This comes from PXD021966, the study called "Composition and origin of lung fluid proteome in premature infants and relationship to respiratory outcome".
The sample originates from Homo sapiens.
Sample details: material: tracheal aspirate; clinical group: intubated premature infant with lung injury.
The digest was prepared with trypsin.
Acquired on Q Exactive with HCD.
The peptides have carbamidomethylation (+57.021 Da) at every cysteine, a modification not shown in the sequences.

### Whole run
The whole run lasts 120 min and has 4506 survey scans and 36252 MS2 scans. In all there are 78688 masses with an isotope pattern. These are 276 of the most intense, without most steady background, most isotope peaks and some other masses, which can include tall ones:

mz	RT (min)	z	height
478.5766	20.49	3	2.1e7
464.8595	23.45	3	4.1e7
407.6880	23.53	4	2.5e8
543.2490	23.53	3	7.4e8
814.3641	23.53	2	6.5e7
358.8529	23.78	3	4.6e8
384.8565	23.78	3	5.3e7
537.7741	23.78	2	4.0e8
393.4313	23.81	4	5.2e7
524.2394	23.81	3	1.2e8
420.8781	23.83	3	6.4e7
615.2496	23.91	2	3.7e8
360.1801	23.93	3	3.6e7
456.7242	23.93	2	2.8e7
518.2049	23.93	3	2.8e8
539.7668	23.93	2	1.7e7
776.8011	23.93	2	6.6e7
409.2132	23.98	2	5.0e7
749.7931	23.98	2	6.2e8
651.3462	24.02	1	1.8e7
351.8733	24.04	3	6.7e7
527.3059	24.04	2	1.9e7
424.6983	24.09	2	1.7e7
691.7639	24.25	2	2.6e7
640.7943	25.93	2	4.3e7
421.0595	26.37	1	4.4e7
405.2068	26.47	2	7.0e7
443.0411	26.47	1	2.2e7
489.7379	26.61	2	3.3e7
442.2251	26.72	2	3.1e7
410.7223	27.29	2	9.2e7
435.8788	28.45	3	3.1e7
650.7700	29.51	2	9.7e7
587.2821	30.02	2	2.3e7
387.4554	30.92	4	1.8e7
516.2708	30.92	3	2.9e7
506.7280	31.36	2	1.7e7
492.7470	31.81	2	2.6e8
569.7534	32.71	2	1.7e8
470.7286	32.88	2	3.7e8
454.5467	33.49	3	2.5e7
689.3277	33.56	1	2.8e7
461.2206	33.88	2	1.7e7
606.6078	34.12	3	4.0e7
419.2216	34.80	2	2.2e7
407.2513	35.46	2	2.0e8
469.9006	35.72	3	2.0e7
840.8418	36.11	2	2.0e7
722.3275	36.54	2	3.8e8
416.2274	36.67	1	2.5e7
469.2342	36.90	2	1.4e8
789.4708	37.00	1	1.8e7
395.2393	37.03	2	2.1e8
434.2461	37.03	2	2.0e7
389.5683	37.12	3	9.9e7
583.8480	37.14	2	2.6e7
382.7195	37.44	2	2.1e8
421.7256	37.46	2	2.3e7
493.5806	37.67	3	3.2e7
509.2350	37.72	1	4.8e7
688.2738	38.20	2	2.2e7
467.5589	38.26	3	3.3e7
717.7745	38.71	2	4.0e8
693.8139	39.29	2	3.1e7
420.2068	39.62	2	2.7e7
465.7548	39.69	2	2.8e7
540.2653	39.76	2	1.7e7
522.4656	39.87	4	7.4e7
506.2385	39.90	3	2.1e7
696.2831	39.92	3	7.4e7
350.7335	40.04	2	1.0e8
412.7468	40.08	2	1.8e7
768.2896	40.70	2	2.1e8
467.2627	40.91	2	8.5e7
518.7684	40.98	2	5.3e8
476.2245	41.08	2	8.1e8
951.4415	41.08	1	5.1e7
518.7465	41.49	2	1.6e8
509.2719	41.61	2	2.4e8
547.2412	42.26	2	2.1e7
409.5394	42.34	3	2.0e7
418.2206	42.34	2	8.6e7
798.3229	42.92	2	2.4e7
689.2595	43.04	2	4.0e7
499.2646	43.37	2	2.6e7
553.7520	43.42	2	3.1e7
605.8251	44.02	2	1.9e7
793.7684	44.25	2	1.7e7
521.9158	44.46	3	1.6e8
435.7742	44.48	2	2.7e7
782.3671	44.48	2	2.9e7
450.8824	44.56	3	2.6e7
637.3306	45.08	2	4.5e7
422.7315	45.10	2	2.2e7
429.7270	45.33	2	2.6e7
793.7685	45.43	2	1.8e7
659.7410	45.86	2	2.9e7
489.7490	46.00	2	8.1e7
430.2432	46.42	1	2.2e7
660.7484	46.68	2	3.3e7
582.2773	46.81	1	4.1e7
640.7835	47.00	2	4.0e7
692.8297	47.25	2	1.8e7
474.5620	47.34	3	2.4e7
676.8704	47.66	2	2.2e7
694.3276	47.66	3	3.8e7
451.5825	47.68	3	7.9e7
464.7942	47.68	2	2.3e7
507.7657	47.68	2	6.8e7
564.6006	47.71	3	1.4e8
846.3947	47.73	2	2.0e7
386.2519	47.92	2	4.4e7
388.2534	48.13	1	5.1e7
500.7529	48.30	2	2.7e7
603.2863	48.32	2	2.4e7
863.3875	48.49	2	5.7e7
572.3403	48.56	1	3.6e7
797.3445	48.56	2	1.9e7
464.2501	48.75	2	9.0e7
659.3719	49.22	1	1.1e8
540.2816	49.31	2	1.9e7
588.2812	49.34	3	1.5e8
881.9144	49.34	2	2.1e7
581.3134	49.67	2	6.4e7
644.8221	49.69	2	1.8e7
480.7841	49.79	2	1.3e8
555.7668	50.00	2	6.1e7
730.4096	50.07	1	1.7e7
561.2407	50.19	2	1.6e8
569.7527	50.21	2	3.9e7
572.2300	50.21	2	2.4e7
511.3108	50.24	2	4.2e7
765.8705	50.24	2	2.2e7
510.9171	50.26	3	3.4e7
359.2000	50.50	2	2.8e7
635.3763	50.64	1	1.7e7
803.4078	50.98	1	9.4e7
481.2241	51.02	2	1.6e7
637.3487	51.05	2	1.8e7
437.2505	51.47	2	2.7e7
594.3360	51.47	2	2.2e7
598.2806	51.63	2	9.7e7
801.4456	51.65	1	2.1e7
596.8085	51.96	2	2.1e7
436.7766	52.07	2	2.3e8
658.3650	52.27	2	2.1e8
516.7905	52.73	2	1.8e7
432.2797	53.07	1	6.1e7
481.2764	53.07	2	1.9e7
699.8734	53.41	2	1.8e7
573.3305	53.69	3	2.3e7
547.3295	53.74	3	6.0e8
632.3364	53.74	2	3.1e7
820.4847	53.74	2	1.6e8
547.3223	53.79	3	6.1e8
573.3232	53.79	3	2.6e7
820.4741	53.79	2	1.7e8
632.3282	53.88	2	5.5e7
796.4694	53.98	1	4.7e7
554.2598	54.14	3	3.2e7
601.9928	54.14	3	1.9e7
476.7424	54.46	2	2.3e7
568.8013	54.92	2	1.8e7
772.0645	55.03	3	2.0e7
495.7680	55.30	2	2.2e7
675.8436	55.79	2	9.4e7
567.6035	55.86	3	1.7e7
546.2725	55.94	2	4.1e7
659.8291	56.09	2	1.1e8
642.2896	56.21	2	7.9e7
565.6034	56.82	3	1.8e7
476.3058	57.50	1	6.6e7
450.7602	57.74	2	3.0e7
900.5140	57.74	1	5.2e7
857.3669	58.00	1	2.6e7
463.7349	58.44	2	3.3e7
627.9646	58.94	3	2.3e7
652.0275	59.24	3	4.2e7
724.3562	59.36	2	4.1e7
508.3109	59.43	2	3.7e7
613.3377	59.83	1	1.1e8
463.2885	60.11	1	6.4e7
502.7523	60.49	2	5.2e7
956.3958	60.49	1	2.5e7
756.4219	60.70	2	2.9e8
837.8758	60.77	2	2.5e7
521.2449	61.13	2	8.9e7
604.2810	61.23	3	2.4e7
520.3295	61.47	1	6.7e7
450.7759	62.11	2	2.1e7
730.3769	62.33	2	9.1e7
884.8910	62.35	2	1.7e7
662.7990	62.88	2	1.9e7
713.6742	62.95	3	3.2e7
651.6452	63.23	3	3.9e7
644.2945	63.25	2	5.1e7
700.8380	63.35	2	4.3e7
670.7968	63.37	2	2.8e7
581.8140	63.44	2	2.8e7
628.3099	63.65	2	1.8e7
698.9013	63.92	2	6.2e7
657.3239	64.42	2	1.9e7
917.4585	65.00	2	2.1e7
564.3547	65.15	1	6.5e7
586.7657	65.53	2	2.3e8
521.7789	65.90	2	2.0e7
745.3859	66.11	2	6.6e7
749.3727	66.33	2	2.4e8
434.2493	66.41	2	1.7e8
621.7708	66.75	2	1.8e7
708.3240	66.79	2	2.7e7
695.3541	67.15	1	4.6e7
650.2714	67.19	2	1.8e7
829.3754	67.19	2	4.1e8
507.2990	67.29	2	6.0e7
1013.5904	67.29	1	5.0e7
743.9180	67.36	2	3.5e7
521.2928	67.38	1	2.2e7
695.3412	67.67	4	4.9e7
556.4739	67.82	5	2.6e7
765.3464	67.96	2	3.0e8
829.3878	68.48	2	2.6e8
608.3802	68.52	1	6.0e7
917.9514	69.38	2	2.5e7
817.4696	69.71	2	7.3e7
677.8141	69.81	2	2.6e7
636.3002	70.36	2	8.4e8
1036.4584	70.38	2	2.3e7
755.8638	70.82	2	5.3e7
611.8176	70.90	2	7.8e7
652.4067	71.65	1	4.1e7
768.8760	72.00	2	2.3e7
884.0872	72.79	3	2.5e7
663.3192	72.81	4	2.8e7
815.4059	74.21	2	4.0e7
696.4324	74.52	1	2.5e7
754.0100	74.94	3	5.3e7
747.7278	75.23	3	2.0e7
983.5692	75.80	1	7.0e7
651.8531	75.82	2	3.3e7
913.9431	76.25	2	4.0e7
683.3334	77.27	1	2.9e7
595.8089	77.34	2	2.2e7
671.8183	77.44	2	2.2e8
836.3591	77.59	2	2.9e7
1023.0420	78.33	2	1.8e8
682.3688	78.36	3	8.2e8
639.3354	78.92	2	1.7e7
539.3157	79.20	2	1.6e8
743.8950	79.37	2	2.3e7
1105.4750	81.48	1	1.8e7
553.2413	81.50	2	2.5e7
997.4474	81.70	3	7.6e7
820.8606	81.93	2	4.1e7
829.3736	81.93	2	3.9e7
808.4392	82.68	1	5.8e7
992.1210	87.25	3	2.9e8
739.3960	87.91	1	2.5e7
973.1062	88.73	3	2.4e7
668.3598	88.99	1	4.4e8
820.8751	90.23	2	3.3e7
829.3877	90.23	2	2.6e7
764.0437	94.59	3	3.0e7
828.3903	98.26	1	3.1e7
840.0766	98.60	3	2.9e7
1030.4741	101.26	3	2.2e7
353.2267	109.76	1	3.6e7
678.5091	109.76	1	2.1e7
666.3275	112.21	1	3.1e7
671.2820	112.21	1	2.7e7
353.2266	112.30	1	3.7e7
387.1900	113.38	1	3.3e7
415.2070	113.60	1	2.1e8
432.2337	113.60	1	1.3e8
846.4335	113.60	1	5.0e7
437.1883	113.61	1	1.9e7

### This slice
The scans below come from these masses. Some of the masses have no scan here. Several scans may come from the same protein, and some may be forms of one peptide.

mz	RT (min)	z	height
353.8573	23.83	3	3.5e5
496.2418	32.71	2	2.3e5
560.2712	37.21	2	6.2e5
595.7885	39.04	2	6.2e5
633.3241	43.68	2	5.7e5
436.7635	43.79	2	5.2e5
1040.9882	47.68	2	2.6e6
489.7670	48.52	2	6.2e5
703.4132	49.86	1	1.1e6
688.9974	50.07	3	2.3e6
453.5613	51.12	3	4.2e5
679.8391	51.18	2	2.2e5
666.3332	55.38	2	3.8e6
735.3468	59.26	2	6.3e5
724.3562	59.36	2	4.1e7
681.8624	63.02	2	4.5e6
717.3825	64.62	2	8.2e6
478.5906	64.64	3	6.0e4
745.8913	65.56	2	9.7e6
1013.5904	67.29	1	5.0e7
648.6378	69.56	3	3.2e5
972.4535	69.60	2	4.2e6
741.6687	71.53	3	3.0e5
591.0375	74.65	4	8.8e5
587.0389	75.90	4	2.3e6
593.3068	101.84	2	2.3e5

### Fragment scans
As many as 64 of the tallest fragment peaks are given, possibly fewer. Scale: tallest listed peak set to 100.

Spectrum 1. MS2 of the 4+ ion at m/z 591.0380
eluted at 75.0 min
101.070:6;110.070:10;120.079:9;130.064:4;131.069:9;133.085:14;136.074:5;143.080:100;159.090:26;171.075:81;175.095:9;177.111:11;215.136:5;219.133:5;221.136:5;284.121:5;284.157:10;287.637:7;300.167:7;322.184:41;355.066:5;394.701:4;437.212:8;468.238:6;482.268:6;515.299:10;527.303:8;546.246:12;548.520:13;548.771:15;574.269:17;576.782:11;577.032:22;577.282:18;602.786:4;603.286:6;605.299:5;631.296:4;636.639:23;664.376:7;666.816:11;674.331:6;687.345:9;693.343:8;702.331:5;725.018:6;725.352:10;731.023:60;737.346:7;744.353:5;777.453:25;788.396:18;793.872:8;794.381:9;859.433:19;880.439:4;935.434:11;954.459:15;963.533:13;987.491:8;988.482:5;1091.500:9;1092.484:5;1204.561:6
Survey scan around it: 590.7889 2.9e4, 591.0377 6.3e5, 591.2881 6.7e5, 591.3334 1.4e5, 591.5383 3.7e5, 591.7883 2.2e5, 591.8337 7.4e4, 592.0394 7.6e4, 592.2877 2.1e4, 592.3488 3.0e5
Putative peptide: GP[+15.9949]P[+15.9949]GLPAH[+15.9949]LDEELQATLHDFR (weak); or GP[+15.9949]P[+15.9949]GLP[+15.9949]AHLDEELQATLHDFR (very weak)
Too few site-determining ions to place the modification firmly.
From: Pulmonary surfactant-associated protein A1 (SFTPA1, Q8IWL2) (or a close relative), if the peptide is right
Interpreted peaks, taking the likeliest candidate: 143.08: a2, 171.08: b2, 731.02: y19^3, 322.18: y2, 636.64: y16^3, 577.03: y20^4 M+1, 859.43: y7, 577.28: y20^4 M+2, 788.40: y6, 574.27: y4, 954.46: y16^2, 548.77: y19^4 M+1, 548.52: y19^4, 576.78: y20^4, 284.16: internal-P[+15.9949]GL, 110.07: imm. H, 120.08: imm. F, 687.35: y5, 693.34: y18^3, 987.49: y8, 437.21: y3, 737.35: y12^2, 287.64: y4^2, 674.33: y17^3, 101.07: imm. Q, 215.14: internal-TL, 284.12: b3, 605.30: internal-P[+15.9949]GLPAH[+15.9949], 394.70: y6^2

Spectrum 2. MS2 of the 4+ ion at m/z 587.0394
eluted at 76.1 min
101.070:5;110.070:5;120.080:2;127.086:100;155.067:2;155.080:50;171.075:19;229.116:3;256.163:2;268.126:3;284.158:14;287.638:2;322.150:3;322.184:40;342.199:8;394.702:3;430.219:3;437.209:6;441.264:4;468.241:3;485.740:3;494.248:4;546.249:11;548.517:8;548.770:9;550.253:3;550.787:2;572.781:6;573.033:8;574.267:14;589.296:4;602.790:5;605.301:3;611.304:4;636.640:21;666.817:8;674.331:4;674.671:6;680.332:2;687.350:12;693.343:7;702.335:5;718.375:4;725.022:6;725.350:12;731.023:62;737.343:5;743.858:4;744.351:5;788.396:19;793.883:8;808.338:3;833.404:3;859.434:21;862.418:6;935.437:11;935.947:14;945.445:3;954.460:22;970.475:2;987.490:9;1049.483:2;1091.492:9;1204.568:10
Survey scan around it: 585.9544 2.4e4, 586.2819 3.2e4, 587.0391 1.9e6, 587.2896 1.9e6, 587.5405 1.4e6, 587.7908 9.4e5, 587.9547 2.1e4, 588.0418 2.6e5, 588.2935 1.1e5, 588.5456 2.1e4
Putative peptide: GPP[+15.9949]GLP[+15.9949]AHLDEELQATLHDFR (weak); or GPP[+15.9949]GLPAH[+15.9949]LDEELQATLHDFR (very weak); or GP[+15.9949]PGLP[+15.9949]AHLDEELQATLHDFR (very weak)
Too few site-determining ions to place the modification firmly.
From: Pulmonary surfactant-associated protein A1 (SFTPA1, Q8IWL2) (or a close relative), if the peptide is right
Interpreted peaks, taking the likeliest candidate: 127.09: a2, 731.02: y19^3, 155.08: b2, 322.18: y2, 954.46: y16^2, 636.64: y16^3, 859.43: y7, 788.40: y6, 171.08: internal-P[+15.9949]G, 284.16: internal-P[+15.9949]GL, 574.27: y4, 687.35: y5, 548.77: y19^4 M+1, 987.49: b10, 793.88: y13^2, 573.03: y20^4 M+1, 548.52: y19^4, 693.34: y18^3, 437.21: y3, 572.78: y20^4, 862.42: y14^2, 674.67: y17^3 M+1, 110.07: imm. H, 737.34: y12^2, 101.07: imm. Q, 494.25: b10^2, 743.86: b14^2, 674.33: y17^3, 394.70: y6^2, 468.24: internal-P[+15.9949]GLP[+15.9949]A, 945.45: y16-H2O^2, 229.12: internal-LD, 430.22: y7^2, 605.30: internal-P[+15.9949]GLP[+15.9949]AH, 268.13: b3, 550.25: internal-P[+15.9949]AHLD, 485.74: y8-NH3^2, 322.15: internal-P[+15.9949]AH, 550.79: y9^2, 120.08: imm. F, 287.64: y4^2, 970.48: y8-NH3

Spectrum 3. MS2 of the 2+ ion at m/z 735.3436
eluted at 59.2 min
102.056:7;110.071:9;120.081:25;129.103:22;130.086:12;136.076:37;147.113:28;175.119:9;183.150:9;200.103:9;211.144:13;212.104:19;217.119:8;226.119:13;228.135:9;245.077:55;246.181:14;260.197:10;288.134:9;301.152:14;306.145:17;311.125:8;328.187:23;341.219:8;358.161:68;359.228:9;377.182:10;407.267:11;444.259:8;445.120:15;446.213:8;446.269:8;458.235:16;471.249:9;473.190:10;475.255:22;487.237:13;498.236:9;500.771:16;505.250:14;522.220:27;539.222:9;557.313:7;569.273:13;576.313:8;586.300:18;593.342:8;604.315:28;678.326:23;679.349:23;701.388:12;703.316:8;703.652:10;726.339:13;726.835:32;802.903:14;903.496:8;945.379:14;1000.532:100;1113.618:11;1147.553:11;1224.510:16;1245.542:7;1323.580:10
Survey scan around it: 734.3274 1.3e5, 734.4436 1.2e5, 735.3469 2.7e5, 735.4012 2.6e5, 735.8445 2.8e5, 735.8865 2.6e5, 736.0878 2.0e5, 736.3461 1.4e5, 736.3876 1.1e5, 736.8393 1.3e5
Putative peptide: NPEENEAIASFVK + a sodium ion in place of a proton (+21.982 Da) (site open) (very weak)
From: Pulmonary surfactant-associated protein A1 (SFTPA1, Q8IWL2) (or a close relative), if the peptide is right
Interpreted peaks: 726.84: p-NH3^2, 147.11: y1, 120.08: imm. F, 678.33: y12^2, 129.10: y1-H2O, 212.10: b2, 1224.51: b11, 246.18: y2, 726.34: p-H2O^2, 130.09: y1-NH3, 1323.58: b12, 102.06: imm. E

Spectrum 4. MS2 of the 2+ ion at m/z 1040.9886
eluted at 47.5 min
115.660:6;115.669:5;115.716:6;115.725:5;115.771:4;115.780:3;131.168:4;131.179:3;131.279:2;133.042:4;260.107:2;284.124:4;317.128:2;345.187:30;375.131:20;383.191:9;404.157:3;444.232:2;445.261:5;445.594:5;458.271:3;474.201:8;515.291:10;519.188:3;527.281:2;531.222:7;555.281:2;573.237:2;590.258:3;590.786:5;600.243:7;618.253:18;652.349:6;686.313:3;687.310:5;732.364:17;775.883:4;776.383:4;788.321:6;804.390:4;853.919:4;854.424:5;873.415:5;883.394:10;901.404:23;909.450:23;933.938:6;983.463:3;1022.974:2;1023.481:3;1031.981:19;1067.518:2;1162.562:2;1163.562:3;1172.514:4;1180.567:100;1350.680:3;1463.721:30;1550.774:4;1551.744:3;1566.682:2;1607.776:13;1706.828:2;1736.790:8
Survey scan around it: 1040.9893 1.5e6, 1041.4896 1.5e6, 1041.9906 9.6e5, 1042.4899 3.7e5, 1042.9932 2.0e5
Putative peptide: DVCVGSP[+15.9949]GIP[+15.9949]GTP[+15.9949]GSHGLP[+15.9949]GR (moderate)
From: Pulmonary surfactant-associated protein A1 (SFTPA1, Q8IWL2) (or a close relative), if the peptide is right
Interpreted peaks: 1180.57: y12, 1463.72: y15, 345.19: y3, 901.40: b9, 909.45: y9, 375.13: b3, 1031.98: p-H2O^2, 618.25: b6, 732.36: y15^2, 1607.78: y17, 515.29: y5, 883.39: b9-H2O, 1736.79: b18, 474.20: b4, 531.22: b5, 600.24: b6-H2O, 788.32: b8, 652.35: y6, 933.94: y19^2, 854.42: y18^2 M+1, 873.42: a9, 590.79: y12^2, 133.04: imm. C(cam), 804.39: y17^2, 776.38: y16^2 M+1, 853.92: y18^2, 775.88: y16^2, 1172.51: b12, 1350.68: y14, 983.46: y20^2, 590.26: a6, 1163.56: y12-H2O M+1, 404.16: internal-CVGS, 458.27: y4, 260.11: internal-VC, 1566.68: b16, 1067.52: y11, 1162.56: y12-H2O, 317.13: internal-CVG, 1706.83: y18

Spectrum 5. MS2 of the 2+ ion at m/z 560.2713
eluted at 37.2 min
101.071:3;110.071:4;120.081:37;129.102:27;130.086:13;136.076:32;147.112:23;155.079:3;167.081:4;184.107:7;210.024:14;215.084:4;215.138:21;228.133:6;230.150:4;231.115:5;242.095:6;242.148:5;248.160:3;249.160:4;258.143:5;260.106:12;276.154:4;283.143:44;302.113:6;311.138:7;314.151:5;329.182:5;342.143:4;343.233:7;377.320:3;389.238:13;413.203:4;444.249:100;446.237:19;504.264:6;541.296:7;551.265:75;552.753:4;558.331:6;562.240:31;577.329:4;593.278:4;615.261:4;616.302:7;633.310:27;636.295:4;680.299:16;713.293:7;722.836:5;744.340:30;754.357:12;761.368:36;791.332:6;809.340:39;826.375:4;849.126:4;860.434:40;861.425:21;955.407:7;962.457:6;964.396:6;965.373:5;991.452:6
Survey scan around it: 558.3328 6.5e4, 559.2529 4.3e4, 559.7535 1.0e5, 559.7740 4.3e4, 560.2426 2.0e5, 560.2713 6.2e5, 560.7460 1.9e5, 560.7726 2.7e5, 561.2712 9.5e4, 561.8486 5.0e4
Putative peptide: QMVQEDLEK (very strong)
From: Moesin (MSN, P26038)
Interpreted peaks: 551.27: p-H2O^2, 860.43: y7, 761.37: y6, 744.34: y6-NH3, 129.10: y1-H2O, 633.31: y5, 147.11: y1, 130.09: y1-NH3, 389.24: y3, 260.11: b2, 713.29: b6-H2O, 955.41: b8-H2O, 504.26: y4, 242.10: b2-H2O, 258.14: y2-H2O, 826.38: b7-H2O, 276.15: y2, 342.14: b3-NH3, 101.07: a1

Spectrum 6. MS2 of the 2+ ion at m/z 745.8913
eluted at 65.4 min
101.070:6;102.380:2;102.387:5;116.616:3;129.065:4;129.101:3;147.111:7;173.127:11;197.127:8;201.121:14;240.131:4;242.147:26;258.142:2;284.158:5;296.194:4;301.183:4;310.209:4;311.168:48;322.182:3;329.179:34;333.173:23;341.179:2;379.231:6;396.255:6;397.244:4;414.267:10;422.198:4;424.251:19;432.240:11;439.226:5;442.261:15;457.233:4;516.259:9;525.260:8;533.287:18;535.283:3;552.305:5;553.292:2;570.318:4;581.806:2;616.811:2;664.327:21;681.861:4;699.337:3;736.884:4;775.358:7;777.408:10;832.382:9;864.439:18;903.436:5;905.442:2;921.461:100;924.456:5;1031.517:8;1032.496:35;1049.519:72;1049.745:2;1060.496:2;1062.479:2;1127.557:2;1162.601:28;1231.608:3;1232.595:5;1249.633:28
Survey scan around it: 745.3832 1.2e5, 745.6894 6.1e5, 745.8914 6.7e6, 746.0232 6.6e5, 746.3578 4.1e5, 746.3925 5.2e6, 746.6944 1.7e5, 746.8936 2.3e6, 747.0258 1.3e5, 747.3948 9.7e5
Putative peptide: GALSLQGSIMTVGEK (very strong)
From: Pulmonary surfactant-associated protein A1 (SFTPA1, Q8IWL2) (or a close relative)
Interpreted peaks: 921.46: y9, 1049.52: y10, 311.17: b4-H2O, 1032.50: y10-NH3, 329.18: b4, 1249.63: y12, 1162.60: y11, 242.15: b3, 333.17: y3, 664.33: y6, 424.25: b5-H2O, 533.29: y5, 864.44: y8, 442.26: b5, 201.12: internal-LS, 432.24: y4, 173.13: internal-LS-CO, 777.41: y7, 414.27: a5, 516.26: y5-NH3, 1031.52: y10-H2O, 525.26: y10^2, 147.11: y1, 101.07: a2, 552.31: b6-H2O, 1232.60: y12-NH3, 570.32: b6, 301.18: a4, 736.88: p-H2O^2, 681.86: y13^2, 129.07: b2, 129.10: y1-H2O, 553.29: b6-NH3, 258.14: y2-H2O, 581.81: y11^2, 616.81: y12-NH3^2

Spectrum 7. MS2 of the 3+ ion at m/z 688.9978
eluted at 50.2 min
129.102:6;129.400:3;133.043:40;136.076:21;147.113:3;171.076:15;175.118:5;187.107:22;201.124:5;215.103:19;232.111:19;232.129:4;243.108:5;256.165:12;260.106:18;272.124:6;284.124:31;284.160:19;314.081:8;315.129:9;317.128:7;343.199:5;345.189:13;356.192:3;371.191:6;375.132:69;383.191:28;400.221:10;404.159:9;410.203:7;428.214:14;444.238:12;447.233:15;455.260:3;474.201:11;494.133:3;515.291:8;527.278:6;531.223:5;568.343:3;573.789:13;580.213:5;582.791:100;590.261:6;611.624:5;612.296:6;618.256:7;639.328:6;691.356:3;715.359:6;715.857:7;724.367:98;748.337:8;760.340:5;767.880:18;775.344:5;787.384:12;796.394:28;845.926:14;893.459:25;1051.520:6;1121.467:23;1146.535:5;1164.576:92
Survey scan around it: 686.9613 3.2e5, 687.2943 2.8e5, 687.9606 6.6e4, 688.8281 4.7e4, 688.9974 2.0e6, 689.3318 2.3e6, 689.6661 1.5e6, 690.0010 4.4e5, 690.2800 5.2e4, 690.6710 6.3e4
Putative peptide: DVCVGSP[+15.9949]GIP[+15.9949]GTPGSHGLP[+15.9949]GR (moderate)
From: Pulmonary surfactant-associated protein A1 (SFTPA1, Q8IWL2) (or a close relative), if the peptide is right
Interpreted peaks: 582.79: y12^2, 724.37: y15^2, 1164.58: y12, 375.13: b3, 133.04: imm. C(cam), 893.46: y9, 187.11: a2, 232.11: internal-VC-CO, 284.16: internal-P[+15.9949]GI, 215.10: b2, 260.11: internal-VC, 767.88: y16^2, 447.23: y9^2, 171.08: internal-P[+15.9949]G, 845.93: y18^2, 573.79: y12-H2O^2, 345.19: y3, 787.38: y17-H2O^2, 474.20: b4, 315.13: internal-GSP[+15.9949]G, 404.16: internal-CVGS, 515.29: y5, 715.86: y15-NH3^2, 317.13: internal-CVG, 618.26: b6, 715.36: y15-H2O^2, 639.33: y13^2, 371.19: internal-SP[+15.9949]GI, 272.12: internal-P[+15.9949]GT, 1051.52: y11, 590.26: a6, 531.22: b5, 175.12: y1

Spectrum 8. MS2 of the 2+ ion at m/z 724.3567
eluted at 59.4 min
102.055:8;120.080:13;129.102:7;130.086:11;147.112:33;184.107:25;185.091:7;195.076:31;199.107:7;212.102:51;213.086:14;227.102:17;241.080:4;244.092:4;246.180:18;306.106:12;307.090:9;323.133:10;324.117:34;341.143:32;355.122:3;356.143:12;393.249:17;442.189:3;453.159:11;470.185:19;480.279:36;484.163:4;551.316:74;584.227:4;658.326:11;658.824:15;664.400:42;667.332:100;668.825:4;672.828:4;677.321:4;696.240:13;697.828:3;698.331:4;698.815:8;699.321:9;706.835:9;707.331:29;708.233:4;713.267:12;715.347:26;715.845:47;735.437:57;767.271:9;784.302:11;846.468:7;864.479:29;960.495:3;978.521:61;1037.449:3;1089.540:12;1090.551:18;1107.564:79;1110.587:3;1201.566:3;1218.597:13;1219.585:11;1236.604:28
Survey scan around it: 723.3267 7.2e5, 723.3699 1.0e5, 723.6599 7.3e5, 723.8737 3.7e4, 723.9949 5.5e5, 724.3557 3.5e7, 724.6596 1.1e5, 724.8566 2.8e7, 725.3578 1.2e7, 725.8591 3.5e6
Putative peptide: NPEENEAIASFVK (very strong)
From: Pulmonary surfactant-associated protein A1 (SFTPA1, Q8IWL2) (or a close relative)
Interpreted peaks: 667.33: y12^2, 1107.56: y10, 551.32: y5, 978.52: y9, 735.44: y7, 212.10: b2, 715.85: p-NH3^2, 664.40: y6, 480.28: y4, 324.12: b3-NH3, 147.11: y1, 341.14: b3, 195.08: b2-NH3, 864.48: y8, 1236.60: y11, 715.35: p-H2O^2, 184.11: a2, 470.19: b4, 246.18: y2, 393.25: y3, 227.10: internal-PE, 658.82: y12-NH3^2, 1218.60: y11-H2O, 696.24: b6-NH3, 120.08: imm. F, 356.14: internal-PEE, 713.27: b6, 453.16: b4-NH3, 658.33: y12-H2O^2, 1219.59: y11-NH3, 784.30: b7, 130.09: y1-NH3, 323.13: b3-H2O, 102.06: imm. E, 199.11: internal-PE-CO, 129.10: y1-H2O, 846.47: y8-H2O, 244.09: internal-EN, 584.23: b5, 1037.45: b10-H2O, 442.19: a4

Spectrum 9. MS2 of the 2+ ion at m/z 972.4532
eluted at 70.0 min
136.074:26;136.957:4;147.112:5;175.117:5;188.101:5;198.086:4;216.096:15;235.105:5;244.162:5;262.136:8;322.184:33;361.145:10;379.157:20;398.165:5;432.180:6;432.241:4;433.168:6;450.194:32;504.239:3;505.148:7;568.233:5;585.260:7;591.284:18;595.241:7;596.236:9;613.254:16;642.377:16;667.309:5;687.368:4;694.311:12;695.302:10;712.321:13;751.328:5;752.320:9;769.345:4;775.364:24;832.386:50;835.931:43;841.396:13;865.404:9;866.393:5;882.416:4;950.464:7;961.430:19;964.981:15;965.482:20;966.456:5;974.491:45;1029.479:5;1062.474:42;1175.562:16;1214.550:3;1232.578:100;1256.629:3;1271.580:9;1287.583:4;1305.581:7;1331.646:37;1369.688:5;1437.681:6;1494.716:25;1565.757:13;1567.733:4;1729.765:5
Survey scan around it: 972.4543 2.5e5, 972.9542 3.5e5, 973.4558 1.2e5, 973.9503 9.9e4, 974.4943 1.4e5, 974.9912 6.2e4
Putative peptide: NTYAYVGLTEGPSPGDFR (very strong)
From: Pulmonary surfactant-associated protein A1 (SFTPA1, Q8IWL2) (or a close relative)
Interpreted peaks: 1232.58: y12, 832.39: y8, 1062.47: y10, 1331.65: y13, 322.18: y2, 450.19: b4, 136.07: imm. Y, 1494.72: y14, 775.36: y7, 379.16: b3, 961.43: y9, 591.28: y5, 613.25: b5, 1175.56: y11, 216.10: b2, 712.32: b6, 1565.76: y15, 694.31: b6-H2O, 361.15: b3-H2O, 695.30: b6-NH3, 752.32: b7-NH3, 865.40: b8-NH3, 585.26: a5, 595.24: b5-H2O, 433.17: b4-NH3, 432.18: b4-H2O, 175.12: y1, 398.17: internal-YAY, 966.46: b9-NH3, 751.33: b7-H2O, 235.11: internal-YA, 188.10: a2, 769.35: b7, 198.09: b2-H2O

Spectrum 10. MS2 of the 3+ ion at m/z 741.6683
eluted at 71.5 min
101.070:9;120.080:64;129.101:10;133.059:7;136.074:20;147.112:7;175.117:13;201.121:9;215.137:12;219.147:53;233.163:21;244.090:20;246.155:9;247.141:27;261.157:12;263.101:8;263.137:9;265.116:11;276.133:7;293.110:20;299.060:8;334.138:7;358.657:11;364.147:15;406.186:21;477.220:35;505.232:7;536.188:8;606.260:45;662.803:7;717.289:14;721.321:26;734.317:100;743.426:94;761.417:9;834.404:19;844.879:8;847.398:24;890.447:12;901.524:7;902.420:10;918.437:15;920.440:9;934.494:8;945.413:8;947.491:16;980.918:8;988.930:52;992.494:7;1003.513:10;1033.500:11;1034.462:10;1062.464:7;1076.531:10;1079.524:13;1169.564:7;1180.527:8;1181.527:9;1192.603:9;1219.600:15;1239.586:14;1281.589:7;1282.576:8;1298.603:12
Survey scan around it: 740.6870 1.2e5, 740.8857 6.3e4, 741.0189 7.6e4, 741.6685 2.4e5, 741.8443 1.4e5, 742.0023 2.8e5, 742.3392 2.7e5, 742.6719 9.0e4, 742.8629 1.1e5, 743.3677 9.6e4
Putative peptide: VFSSNGQSITFDAIQEACAR + a sodium ion in place of a proton (+21.982 Da) (site open) (strong)
From: Pulmonary surfactant-associated protein A1 (SFTPA1, Q8IWL2) (or a close relative)
Interpreted peaks: 734.32: y6, 120.08: imm. F, 219.15: a2, 988.93: y18^2, 606.26: y5, 477.22: y4, 247.14: b2, 847.40: y7, 406.19: y3, 918.44: y8, 717.29: y6-NH3, 175.12: y1, 215.14: internal-IT, 358.66: y6-H2O^2, 902.42: b9-H2O, 101.07: imm. Q, 246.16: y2, 920.44: b9, 201.12: internal-SI, 945.41: y17^2, 844.88: y15^2, 1062.46: y19^2

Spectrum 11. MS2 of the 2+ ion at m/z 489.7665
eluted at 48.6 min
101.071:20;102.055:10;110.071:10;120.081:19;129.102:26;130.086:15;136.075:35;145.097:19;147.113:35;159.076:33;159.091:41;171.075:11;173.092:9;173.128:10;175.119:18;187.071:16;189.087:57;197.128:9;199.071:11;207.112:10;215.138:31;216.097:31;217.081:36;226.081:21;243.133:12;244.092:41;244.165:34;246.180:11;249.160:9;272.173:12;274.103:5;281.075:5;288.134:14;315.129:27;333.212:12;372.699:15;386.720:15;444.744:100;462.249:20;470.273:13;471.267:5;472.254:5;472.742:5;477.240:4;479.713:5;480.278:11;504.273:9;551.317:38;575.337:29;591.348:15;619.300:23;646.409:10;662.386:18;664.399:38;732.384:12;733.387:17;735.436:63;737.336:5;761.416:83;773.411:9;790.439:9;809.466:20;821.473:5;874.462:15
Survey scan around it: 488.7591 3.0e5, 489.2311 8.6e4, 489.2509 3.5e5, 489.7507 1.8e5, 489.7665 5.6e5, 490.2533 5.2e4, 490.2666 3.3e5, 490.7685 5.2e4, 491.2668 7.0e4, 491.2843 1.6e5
Compared with scan 8, this peptide measures about 469.18 Da lighter. Shared peaks include that scan's y1, y2, y4, y5, y6 and y7. Shifted by that mass: that scan's b6 to 244.09 (b2 here), b7 to 315.13 (b3 here).
Putative peptide: NEAIASFVK (very strong)
From: Pulmonary surfactant-associated protein A1 (SFTPA1, Q8IWL2) (or a close relative)
Interpreted peaks: 735.44: y7, 244.09: b2, 551.32: y5, 664.40: y6, 147.11: y1, 216.10: a2, 315.13: b3, 129.10: y1-H2O, 226.08: b2-H2O, 120.08: imm. F, 130.09: y1-NH3, 246.18: y2, 480.28: y4, 102.06: imm. E

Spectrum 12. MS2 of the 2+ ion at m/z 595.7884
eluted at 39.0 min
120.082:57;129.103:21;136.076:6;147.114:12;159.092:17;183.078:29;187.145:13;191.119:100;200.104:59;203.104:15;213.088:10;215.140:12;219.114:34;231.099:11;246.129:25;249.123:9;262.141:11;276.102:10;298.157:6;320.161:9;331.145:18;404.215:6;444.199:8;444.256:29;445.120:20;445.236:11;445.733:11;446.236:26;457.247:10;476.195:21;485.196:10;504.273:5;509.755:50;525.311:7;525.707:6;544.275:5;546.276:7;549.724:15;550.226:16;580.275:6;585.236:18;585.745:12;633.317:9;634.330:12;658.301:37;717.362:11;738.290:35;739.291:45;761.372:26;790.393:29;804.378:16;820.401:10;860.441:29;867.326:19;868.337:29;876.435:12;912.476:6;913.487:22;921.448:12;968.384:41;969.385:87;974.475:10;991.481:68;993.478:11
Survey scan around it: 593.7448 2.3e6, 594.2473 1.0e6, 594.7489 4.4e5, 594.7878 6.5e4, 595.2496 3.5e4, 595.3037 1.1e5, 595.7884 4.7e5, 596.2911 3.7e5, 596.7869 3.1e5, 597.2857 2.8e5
Against scan 5, the neutral mass is about 71.03 Da heavier. Recurring here: that scan's y1, y4, y5, y6 and y7. Moved by the same mass: scan 5's b2 to 331.15 (b3 here).
Putative peptide: AQMVQEDLEK (very strong)
From: Moesin (MSN, P26038)
Interpreted peaks: 991.48: y8, 200.10: b2, 860.44: y7, 183.08: b2-NH3, 761.37: y6, 129.10: y1-H2O, 331.15: b3, 147.11: y1, 633.32: y5, 504.27: y4

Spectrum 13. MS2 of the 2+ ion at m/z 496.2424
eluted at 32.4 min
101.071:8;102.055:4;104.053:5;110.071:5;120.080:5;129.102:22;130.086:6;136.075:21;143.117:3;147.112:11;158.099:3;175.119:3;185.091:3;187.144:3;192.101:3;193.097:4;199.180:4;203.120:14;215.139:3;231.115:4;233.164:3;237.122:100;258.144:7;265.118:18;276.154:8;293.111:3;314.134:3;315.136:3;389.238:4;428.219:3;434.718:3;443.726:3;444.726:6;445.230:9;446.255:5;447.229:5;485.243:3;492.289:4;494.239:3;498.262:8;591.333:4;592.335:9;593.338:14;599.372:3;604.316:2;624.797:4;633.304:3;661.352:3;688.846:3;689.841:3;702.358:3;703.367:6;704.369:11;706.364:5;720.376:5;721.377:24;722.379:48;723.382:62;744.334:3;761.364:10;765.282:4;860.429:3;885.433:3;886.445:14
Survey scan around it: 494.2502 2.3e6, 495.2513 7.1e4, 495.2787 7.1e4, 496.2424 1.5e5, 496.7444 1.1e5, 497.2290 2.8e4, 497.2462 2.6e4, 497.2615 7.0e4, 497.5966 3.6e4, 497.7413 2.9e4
Against scan 5, the neutral mass is about 128.06 Da lighter. Recurring here: scan 5's y1, y2, y3, y5, y6 and y7.
Putative peptide: MVQEDLEK (strong)
From: Moesin (MSN, P26038)
Interpreted peaks: 129.10: y1-H2O, 203.12: a2, 147.11: y1, 761.36: y6, 276.15: y2, 101.07: imm. Q, 258.14: y2-H2O, 130.09: y1-NH3, 104.05: imm. M, 389.24: y3, 231.12: b2, 102.06: imm. E, 744.33: y6-NH3, 860.43: y7, 633.30: y5

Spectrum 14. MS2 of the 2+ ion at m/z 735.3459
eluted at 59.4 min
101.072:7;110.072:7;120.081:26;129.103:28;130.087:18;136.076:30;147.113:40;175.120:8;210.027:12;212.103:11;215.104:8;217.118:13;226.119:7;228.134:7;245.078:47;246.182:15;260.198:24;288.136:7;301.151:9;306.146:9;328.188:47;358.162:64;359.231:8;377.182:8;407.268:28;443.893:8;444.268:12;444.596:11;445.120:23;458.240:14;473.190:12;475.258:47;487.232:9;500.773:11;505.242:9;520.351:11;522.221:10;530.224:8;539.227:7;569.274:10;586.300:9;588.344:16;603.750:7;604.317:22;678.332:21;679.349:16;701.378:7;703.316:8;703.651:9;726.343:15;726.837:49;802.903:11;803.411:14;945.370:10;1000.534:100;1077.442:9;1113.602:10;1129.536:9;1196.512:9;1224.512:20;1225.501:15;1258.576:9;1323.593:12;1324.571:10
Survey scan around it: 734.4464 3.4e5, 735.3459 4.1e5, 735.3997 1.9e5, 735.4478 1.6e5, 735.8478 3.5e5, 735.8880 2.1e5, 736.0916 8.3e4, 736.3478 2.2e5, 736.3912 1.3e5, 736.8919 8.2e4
Relative to scan 8, this peptide measures about 21.98 Da heavier. Shared peaks include that scan's b2, y1 and y2. Moved by the same mass, divided by the ion's charge: scan 8's y10 to 1129.54, y11 to 1258.58, y12^2 to 678.33.
Putative peptide: NPEENEAIASFVK plus a sodium ion in place of a proton (+21.982 Da), site not determined (strong)
From: Pulmonary surfactant-associated protein A1 (SFTPA1, Q8IWL2) (or a close relative)
Interpreted peaks: 726.84: p-NH3^2, 147.11: y1, 129.10: y1-H2O, 120.08: imm. F, 678.33: y12^2, 1224.51: b11, 130.09: y1-NH3, 246.18: y2, 726.34: p-H2O^2, 1323.59: b12, 212.10: b2, 1077.44: b10, 306.15: internal-ASF, 1258.58: y11, 1129.54: y10, 288.14: internal-ASF-H2O

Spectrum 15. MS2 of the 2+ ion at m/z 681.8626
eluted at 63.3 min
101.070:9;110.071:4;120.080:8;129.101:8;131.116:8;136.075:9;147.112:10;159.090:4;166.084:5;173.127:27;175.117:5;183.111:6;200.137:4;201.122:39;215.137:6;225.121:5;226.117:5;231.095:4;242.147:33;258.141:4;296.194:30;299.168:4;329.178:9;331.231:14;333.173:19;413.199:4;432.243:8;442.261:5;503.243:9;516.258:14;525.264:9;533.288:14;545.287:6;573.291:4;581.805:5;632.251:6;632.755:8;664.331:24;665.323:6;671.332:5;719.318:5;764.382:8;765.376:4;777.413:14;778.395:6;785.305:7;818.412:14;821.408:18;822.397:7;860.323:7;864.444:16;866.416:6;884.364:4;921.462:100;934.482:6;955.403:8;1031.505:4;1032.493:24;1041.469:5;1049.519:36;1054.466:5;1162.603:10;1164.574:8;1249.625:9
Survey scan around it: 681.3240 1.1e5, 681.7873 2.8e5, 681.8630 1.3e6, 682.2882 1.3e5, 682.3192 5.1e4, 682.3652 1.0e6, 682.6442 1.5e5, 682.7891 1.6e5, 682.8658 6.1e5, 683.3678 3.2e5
Compared with scan 6, this peptide measures about 128.06 Da lighter. The peaks in common include scan 6's y7, y8, y9, y10, y10^2, y11, y11^2 and y12. Moved by the same mass: scan 6's b4 to 201.12 (b2 here), b6 to 442.26 (b4 here).
Putative peptide: LSLQGSIMTVGEK (very strong)
From: Pulmonary surfactant-associated protein A1 (SFTPA1, Q8IWL2) (or a close relative)
Interpreted peaks: 921.46: y9, 201.12: b2, 1049.52: y10, 242.15: internal-LQ, 296.19: b3-H2O, 173.13: a2, 664.33: y6, 1032.49: y10-NH3, 333.17: y3, 864.44: y8, 533.29: y5, 516.26: y5-NH3, 777.41: y7, 1162.60: y11, 147.11: y1, 525.26: y10^2, 1249.63: y12, 101.07: imm. Q, 329.18: internal-SLQ, 432.24: y4, 129.10: y1-H2O, 183.11: b2-H2O, 581.81: y11^2, 442.26: b4, 299.17: internal-LQG, 573.29: y11-NH3^2, 258.14: y2-H2O, 1031.51: y10-H2O

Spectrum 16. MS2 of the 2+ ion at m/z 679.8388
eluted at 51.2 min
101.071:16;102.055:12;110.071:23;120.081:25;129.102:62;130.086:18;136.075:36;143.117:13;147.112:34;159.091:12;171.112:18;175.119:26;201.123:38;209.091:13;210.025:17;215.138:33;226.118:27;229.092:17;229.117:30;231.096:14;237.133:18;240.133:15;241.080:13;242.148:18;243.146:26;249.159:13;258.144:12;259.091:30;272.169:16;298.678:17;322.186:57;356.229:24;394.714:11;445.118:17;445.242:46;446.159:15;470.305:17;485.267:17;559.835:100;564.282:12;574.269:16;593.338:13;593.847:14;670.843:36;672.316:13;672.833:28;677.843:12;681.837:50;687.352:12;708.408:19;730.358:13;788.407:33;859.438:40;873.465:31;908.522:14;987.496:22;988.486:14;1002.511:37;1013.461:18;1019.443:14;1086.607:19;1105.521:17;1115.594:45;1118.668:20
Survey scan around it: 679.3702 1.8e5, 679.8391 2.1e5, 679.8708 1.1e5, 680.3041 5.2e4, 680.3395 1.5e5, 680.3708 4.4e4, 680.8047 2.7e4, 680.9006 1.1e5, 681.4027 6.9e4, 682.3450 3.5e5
Putative peptide: EELQATLHDFR (very strong)
From: Pulmonary surfactant-associated protein A1 (SFTPA1, Q8IWL2) (or a close relative)
Interpreted peaks: 322.19: y2, 859.44: y7, 788.41: y6, 259.09: b2, 175.12: y1, 120.08: imm. F, 110.07: imm. H, 987.50: y8, 101.07: imm. Q, 574.27: y4, 231.10: a2, 672.32: b6, 241.08: b2-H2O, 102.06: a1, 687.35: y5

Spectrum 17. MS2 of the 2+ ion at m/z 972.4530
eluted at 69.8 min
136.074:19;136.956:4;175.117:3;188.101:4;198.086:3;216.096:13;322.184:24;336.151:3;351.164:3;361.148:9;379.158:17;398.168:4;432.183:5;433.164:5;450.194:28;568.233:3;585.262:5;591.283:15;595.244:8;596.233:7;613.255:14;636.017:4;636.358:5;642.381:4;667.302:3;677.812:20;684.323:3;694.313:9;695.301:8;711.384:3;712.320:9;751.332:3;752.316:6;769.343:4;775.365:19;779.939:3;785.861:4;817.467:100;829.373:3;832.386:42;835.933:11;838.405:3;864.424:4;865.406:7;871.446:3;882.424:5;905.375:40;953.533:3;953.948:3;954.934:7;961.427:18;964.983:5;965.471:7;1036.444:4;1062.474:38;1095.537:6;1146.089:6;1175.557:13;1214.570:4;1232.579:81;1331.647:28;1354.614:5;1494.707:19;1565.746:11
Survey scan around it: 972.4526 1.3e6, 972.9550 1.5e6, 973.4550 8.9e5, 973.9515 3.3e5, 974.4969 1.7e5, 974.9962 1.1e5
Same precursor as scan 9 and at about the same time. Recurring here: that scan's y8, y9, y10, y11, y12, y13, y14 and y15.
Putative peptide: NTYAYVGLTEGPSPGDFR (very strong)
From: Pulmonary surfactant-associated protein A1 (SFTPA1, Q8IWL2) (or a close relative)
Interpreted peaks: 1232.58: y12, 832.39: y8, 1062.47: y10, 1331.65: y13, 450.19: b4, 322.18: y2, 136.07: imm. Y, 1494.71: y14, 775.37: y7, 961.43: y9, 379.16: b3, 591.28: y5, 613.26: b5, 216.10: b2, 1175.56: y11, 1565.75: y15, 712.32: b6, 694.31: b6-H2O, 361.15: b3-H2O, 695.30: b6-NH3, 595.24: b5-H2O, 596.23: b5-NH3, 865.41: b8-NH3, 965.47: b9-H2O, 752.32: b7-NH3, 433.16: b4-NH3, 432.18: b4-H2O, 585.26: a5, 882.42: b8, 864.42: b8-H2O, 188.10: a2, 1214.57: y12-H2O, 398.17: internal-YAY, 769.34: b7, 351.16: a3, 336.15: internal-TYA, 198.09: b2-H2O, 175.12: y1, 751.33: b7-H2O

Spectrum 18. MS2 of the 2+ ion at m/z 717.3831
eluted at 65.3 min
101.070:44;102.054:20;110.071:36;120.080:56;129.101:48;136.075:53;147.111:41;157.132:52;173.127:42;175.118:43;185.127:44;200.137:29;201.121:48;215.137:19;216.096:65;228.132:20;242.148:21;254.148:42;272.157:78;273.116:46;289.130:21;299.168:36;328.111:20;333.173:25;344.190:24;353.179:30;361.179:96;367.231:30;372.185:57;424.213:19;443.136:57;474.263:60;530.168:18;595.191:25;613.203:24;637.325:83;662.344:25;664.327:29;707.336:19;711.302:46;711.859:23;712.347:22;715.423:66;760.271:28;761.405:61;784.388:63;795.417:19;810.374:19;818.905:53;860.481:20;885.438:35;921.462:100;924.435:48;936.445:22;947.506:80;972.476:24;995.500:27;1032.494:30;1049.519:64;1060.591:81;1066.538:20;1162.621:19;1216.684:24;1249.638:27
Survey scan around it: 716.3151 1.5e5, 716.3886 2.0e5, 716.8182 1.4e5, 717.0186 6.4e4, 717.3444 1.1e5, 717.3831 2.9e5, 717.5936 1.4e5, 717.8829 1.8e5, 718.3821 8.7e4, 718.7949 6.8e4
Relative to scan 6, the neutral mass is about 57.02 Da lighter. Shared peaks include that scan's y1, y3, y6, y9, y10 and y12. Moved by the same mass: that scan's b3 to 185.13 (b2 here), b4 to 272.16 (b3 here).
Putative peptide: ALSLQGSIMTVGEK (very strong)
From: Pulmonary surfactant-associated protein A1 (SFTPA1, Q8IWL2) (or a close relative)
Interpreted peaks: 921.46: y9, 272.16: b3, 1049.52: y10, 157.13: a2, 129.10: y1-H2O, 273.12: internal-QGS, 101.07: imm. Q, 185.13: b2, 254.15: b3-H2O, 147.11: y1, 299.17: internal-LQG, 367.23: b4-H2O, 1032.49: y10-NH3, 664.33: y6, 1249.64: y12, 333.17: y3, 102.05: imm. E, 424.21: y8-NH3^2

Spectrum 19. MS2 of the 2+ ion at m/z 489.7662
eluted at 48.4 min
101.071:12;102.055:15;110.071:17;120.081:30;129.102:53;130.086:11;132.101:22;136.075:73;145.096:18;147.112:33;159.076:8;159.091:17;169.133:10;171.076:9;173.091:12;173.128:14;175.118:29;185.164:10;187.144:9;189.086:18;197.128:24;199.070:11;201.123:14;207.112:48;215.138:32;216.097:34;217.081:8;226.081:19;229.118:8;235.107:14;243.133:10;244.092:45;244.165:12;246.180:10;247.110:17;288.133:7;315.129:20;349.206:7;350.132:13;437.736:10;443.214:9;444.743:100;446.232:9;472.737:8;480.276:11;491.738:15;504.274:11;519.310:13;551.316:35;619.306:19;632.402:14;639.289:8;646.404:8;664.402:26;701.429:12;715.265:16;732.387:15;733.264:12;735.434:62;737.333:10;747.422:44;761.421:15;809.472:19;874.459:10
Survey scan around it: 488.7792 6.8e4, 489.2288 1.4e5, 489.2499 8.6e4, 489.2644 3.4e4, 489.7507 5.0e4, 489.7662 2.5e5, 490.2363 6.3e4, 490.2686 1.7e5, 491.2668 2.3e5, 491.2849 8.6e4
The same precursor as scan 11 and at about the same time. The peaks in common include that scan's b2, b3, y1, y2, y4, y5, y6 and y7.
Putative peptide: NEAIASFVK (very strong)
From: Pulmonary surfactant-associated protein A1 (SFTPA1, Q8IWL2) (or a close relative)
Interpreted peaks: 735.43: y7, 129.10: y1-H2O, 244.09: b2, 551.32: y5, 216.10: a2, 147.11: y1, 120.08: imm. F, 664.40: y6, 315.13: b3, 226.08: b2-H2O, 102.06: imm. E, 130.09: y1-NH3, 480.28: y4, 246.18: y2

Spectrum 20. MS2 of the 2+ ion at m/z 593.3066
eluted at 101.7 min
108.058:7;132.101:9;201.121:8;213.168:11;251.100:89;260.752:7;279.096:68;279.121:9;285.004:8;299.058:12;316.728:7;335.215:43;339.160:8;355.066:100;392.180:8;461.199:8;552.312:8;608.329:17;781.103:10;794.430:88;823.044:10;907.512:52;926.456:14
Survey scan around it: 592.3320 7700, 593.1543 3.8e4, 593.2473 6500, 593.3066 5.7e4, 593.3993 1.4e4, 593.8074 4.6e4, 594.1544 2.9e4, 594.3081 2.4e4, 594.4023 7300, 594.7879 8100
Putative peptide: unknown

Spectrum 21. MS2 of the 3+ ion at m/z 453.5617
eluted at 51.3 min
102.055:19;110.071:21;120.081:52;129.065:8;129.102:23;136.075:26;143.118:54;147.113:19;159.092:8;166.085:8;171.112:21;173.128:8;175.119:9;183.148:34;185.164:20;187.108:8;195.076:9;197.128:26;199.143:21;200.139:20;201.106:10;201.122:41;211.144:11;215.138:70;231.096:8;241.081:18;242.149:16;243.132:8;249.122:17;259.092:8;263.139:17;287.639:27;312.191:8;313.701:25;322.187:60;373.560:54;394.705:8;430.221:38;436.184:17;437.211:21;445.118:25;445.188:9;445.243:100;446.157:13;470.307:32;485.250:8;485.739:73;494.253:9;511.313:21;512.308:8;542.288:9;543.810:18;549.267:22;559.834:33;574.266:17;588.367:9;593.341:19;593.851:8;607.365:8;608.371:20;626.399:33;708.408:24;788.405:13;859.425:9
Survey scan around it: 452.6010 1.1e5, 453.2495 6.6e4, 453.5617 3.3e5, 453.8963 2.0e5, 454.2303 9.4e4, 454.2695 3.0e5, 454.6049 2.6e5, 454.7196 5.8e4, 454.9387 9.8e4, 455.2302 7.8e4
Same neutral mass as scan 16, at another charge and at about the same time. Recurring here: that scan's b2, y1, y2, y4, y6 and y7.
Putative peptide: EELQATLHDFR (very strong)
From: Pulmonary surfactant-associated protein A1 (SFTPA1, Q8IWL2) (or a close relative)
Interpreted peaks: 485.74: y8-NH3^2, 322.19: y2, 120.08: imm. F, 430.22: y7^2, 287.64: y4^2, 437.21: y3, 110.07: imm. H, 102.06: a1, 241.08: b2-H2O, 574.27: y4, 788.41: y6, 859.43: y7, 175.12: y1, 542.29: y9-NH3^2, 494.25: y8^2, 231.10: a2, 394.71: y6^2, 485.25: y8-H2O^2, 259.09: b2

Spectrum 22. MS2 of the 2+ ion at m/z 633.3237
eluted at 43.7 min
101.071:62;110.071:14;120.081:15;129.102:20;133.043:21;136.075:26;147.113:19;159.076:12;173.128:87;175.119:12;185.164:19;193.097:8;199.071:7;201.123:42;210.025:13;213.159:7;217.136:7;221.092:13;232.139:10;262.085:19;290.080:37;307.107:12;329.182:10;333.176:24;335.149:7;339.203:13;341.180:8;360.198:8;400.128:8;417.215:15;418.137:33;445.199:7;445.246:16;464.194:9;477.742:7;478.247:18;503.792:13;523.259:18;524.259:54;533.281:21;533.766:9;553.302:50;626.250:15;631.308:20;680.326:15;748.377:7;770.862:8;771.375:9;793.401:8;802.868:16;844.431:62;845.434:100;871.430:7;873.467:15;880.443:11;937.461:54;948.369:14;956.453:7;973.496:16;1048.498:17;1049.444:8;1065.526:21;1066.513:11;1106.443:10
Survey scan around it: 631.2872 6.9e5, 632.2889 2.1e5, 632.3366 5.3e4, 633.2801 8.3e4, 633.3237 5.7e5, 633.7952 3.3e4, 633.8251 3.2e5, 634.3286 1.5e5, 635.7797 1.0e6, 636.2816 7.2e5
Against scan 15, this peptide measures about 97.08 Da lighter. Recurring here: scan 15's y1 and y3. Moved by the same mass: that scan's y7 to 680.33 (y6 here), y11 to 1065.53 (y10 here).
Putative peptide: SLQGSIM[+15.9949]TVGEK (very strong)
From: Pulmonary surfactant-associated protein A1 (SFTPA1, Q8IWL2) (or a close relative)
Interpreted peaks: 173.13: a2, 101.07: imm. Q, 524.26: y10-H2O^2, 937.46: y9, 201.12: b2, 333.18: y3, 1065.53: y10, 129.10: y1-H2O, 147.11: y1, 1048.50: y10-NH3, 873.47: y9-CH4SO, 680.33: y6, 880.44: y8, 329.18: b3

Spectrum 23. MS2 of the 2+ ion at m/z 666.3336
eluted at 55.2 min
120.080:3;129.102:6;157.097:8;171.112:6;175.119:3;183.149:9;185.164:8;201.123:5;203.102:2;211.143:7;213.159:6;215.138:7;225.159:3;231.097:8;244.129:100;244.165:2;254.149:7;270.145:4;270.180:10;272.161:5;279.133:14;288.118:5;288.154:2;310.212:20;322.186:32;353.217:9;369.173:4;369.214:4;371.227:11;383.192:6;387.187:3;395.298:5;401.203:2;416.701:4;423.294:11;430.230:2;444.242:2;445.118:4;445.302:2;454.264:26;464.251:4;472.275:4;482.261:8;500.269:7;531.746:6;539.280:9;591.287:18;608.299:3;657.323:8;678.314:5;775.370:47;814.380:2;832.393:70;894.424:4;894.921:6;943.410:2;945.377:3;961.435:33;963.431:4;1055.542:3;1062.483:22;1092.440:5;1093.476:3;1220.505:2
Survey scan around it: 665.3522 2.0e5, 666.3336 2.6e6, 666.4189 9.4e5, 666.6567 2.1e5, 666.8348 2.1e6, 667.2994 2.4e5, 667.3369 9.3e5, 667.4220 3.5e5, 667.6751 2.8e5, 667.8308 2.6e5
Compared with scan 17, the neutral mass is about 612.24 Da lighter. The peaks in common include scan 17's y1, y2, y5, y7, y8, y9 and y10. Shifted by that mass: scan 17's b8 to 270.18 (b3 here).
Putative peptide: VGLTEGPSPGDFR (very strong)
From: Pulmonary surfactant-associated protein A1 (SFTPA1, Q8IWL2) (or a close relative)
Interpreted peaks: 832.39: y8, 775.37: y7, 961.44: y9, 322.19: y2, 1062.48: y10, 591.29: y5, 371.23: b4, 270.18: b3, 539.28: b6-H2O, 353.22: b4-H2O, 157.10: b2, 657.32: p-H2O^2, 482.26: b5-H2O, 231.10: internal-TE, 215.14: internal-LT, 500.27: b5, 254.15: internal-GLT-H2O, 531.75: y10^2, 171.11: internal-GL, 129.10: a2, 272.16: internal-GLT, 288.12: internal-TEG, 678.31: y6, 472.28: a5, 416.70: y8^2, 120.08: imm. F, 175.12: y1, 203.10: internal-TE-CO, 401.20: internal-GLTE, 814.38: y8-H2O

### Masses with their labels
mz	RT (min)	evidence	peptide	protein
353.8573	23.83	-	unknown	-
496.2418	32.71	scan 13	MVQEDLEK	MSN
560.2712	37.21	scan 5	QMVQEDLEK	MSN
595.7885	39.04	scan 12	AQMVQEDLEK	MSN
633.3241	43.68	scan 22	SLQGSIM[+15.9949]TVGEK	SFTPA1 (or a close relative)
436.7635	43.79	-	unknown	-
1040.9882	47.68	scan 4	DVCVGSP[+15.9949]GIP[+15.9949]GTP[+15.9949]GSHGLP[+15.9949]GR (uncertain)	SFTPA1 (or a close relative), if the peptide is right
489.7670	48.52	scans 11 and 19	NEAIASFVK	SFTPA1 (or a close relative)
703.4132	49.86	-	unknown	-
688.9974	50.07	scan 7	DVCVGSP[+15.9949]GIP[+15.9949]GTPGSHGLP[+15.9949]GR (uncertain)	SFTPA1 (or a close relative), if the peptide is right
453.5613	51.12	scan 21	EELQATLHDFR	SFTPA1 (or a close relative)
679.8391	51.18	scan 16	EELQATLHDFR	SFTPA1 (or a close relative)
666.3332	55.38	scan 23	VGLTEGPSPGDFR	SFTPA1 (or a close relative)
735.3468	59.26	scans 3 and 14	NPEENEAIASFVK, carrying a sodium ion in place of a proton (+21.982 Da) at an undetermined site	SFTPA1 (or a close relative)
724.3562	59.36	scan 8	NPEENEAIASFVK	SFTPA1 (or a close relative)
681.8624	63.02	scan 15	LSLQGSIMTVGEK	SFTPA1 (or a close relative)
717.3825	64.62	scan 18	ALSLQGSIMTVGEK	SFTPA1 (or a close relative)
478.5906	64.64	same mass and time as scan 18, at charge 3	ALSLQGSIMTVGEK	SFTPA1 (or a close relative)
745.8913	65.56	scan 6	GALSLQGSIMTVGEK	SFTPA1 (or a close relative)
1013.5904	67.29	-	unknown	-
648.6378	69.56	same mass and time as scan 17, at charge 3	NTYAYVGLTEGPSPGDFR	SFTPA1 (or a close relative)
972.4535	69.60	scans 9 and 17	NTYAYVGLTEGPSPGDFR	SFTPA1 (or a close relative)
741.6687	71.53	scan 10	VFSSNGQSITFDAIQEACAR + a sodium ion in place of a proton (+21.982 Da) (site open)	SFTPA1 (or a close relative)
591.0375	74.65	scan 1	GP[+15.9949]P[+15.9949]GLPAH[+15.9949]LDEELQATLHDFR (only a guess)	SFTPA1 (or a close relative), if the peptide is right
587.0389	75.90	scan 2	GPP[+15.9949]GLP[+15.9949]AHLDEELQATLHDFR (uncertain)	SFTPA1 (or a close relative), if the peptide is right
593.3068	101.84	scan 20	unknown	-

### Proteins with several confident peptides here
- Scans 5, 12 and 13: 3 peptides of Moesin (MSN, P26038). These scans cover residues 449-458 of its 577 residues.
- Scans 6, 8, 9, 10, 11, 14, 15, 16, 17, 18, 19, 21, 22 and 23: 10 peptides of Pulmonary surfactant-associated protein A1 (SFTPA1, Q8IWL2). These scans cover residues 105-115, 123-157, 167-179 and 182-199 of its 248 residues. Each could also come from a close relative. Scans 1, 2, 3, 4 and 7 may belong here too.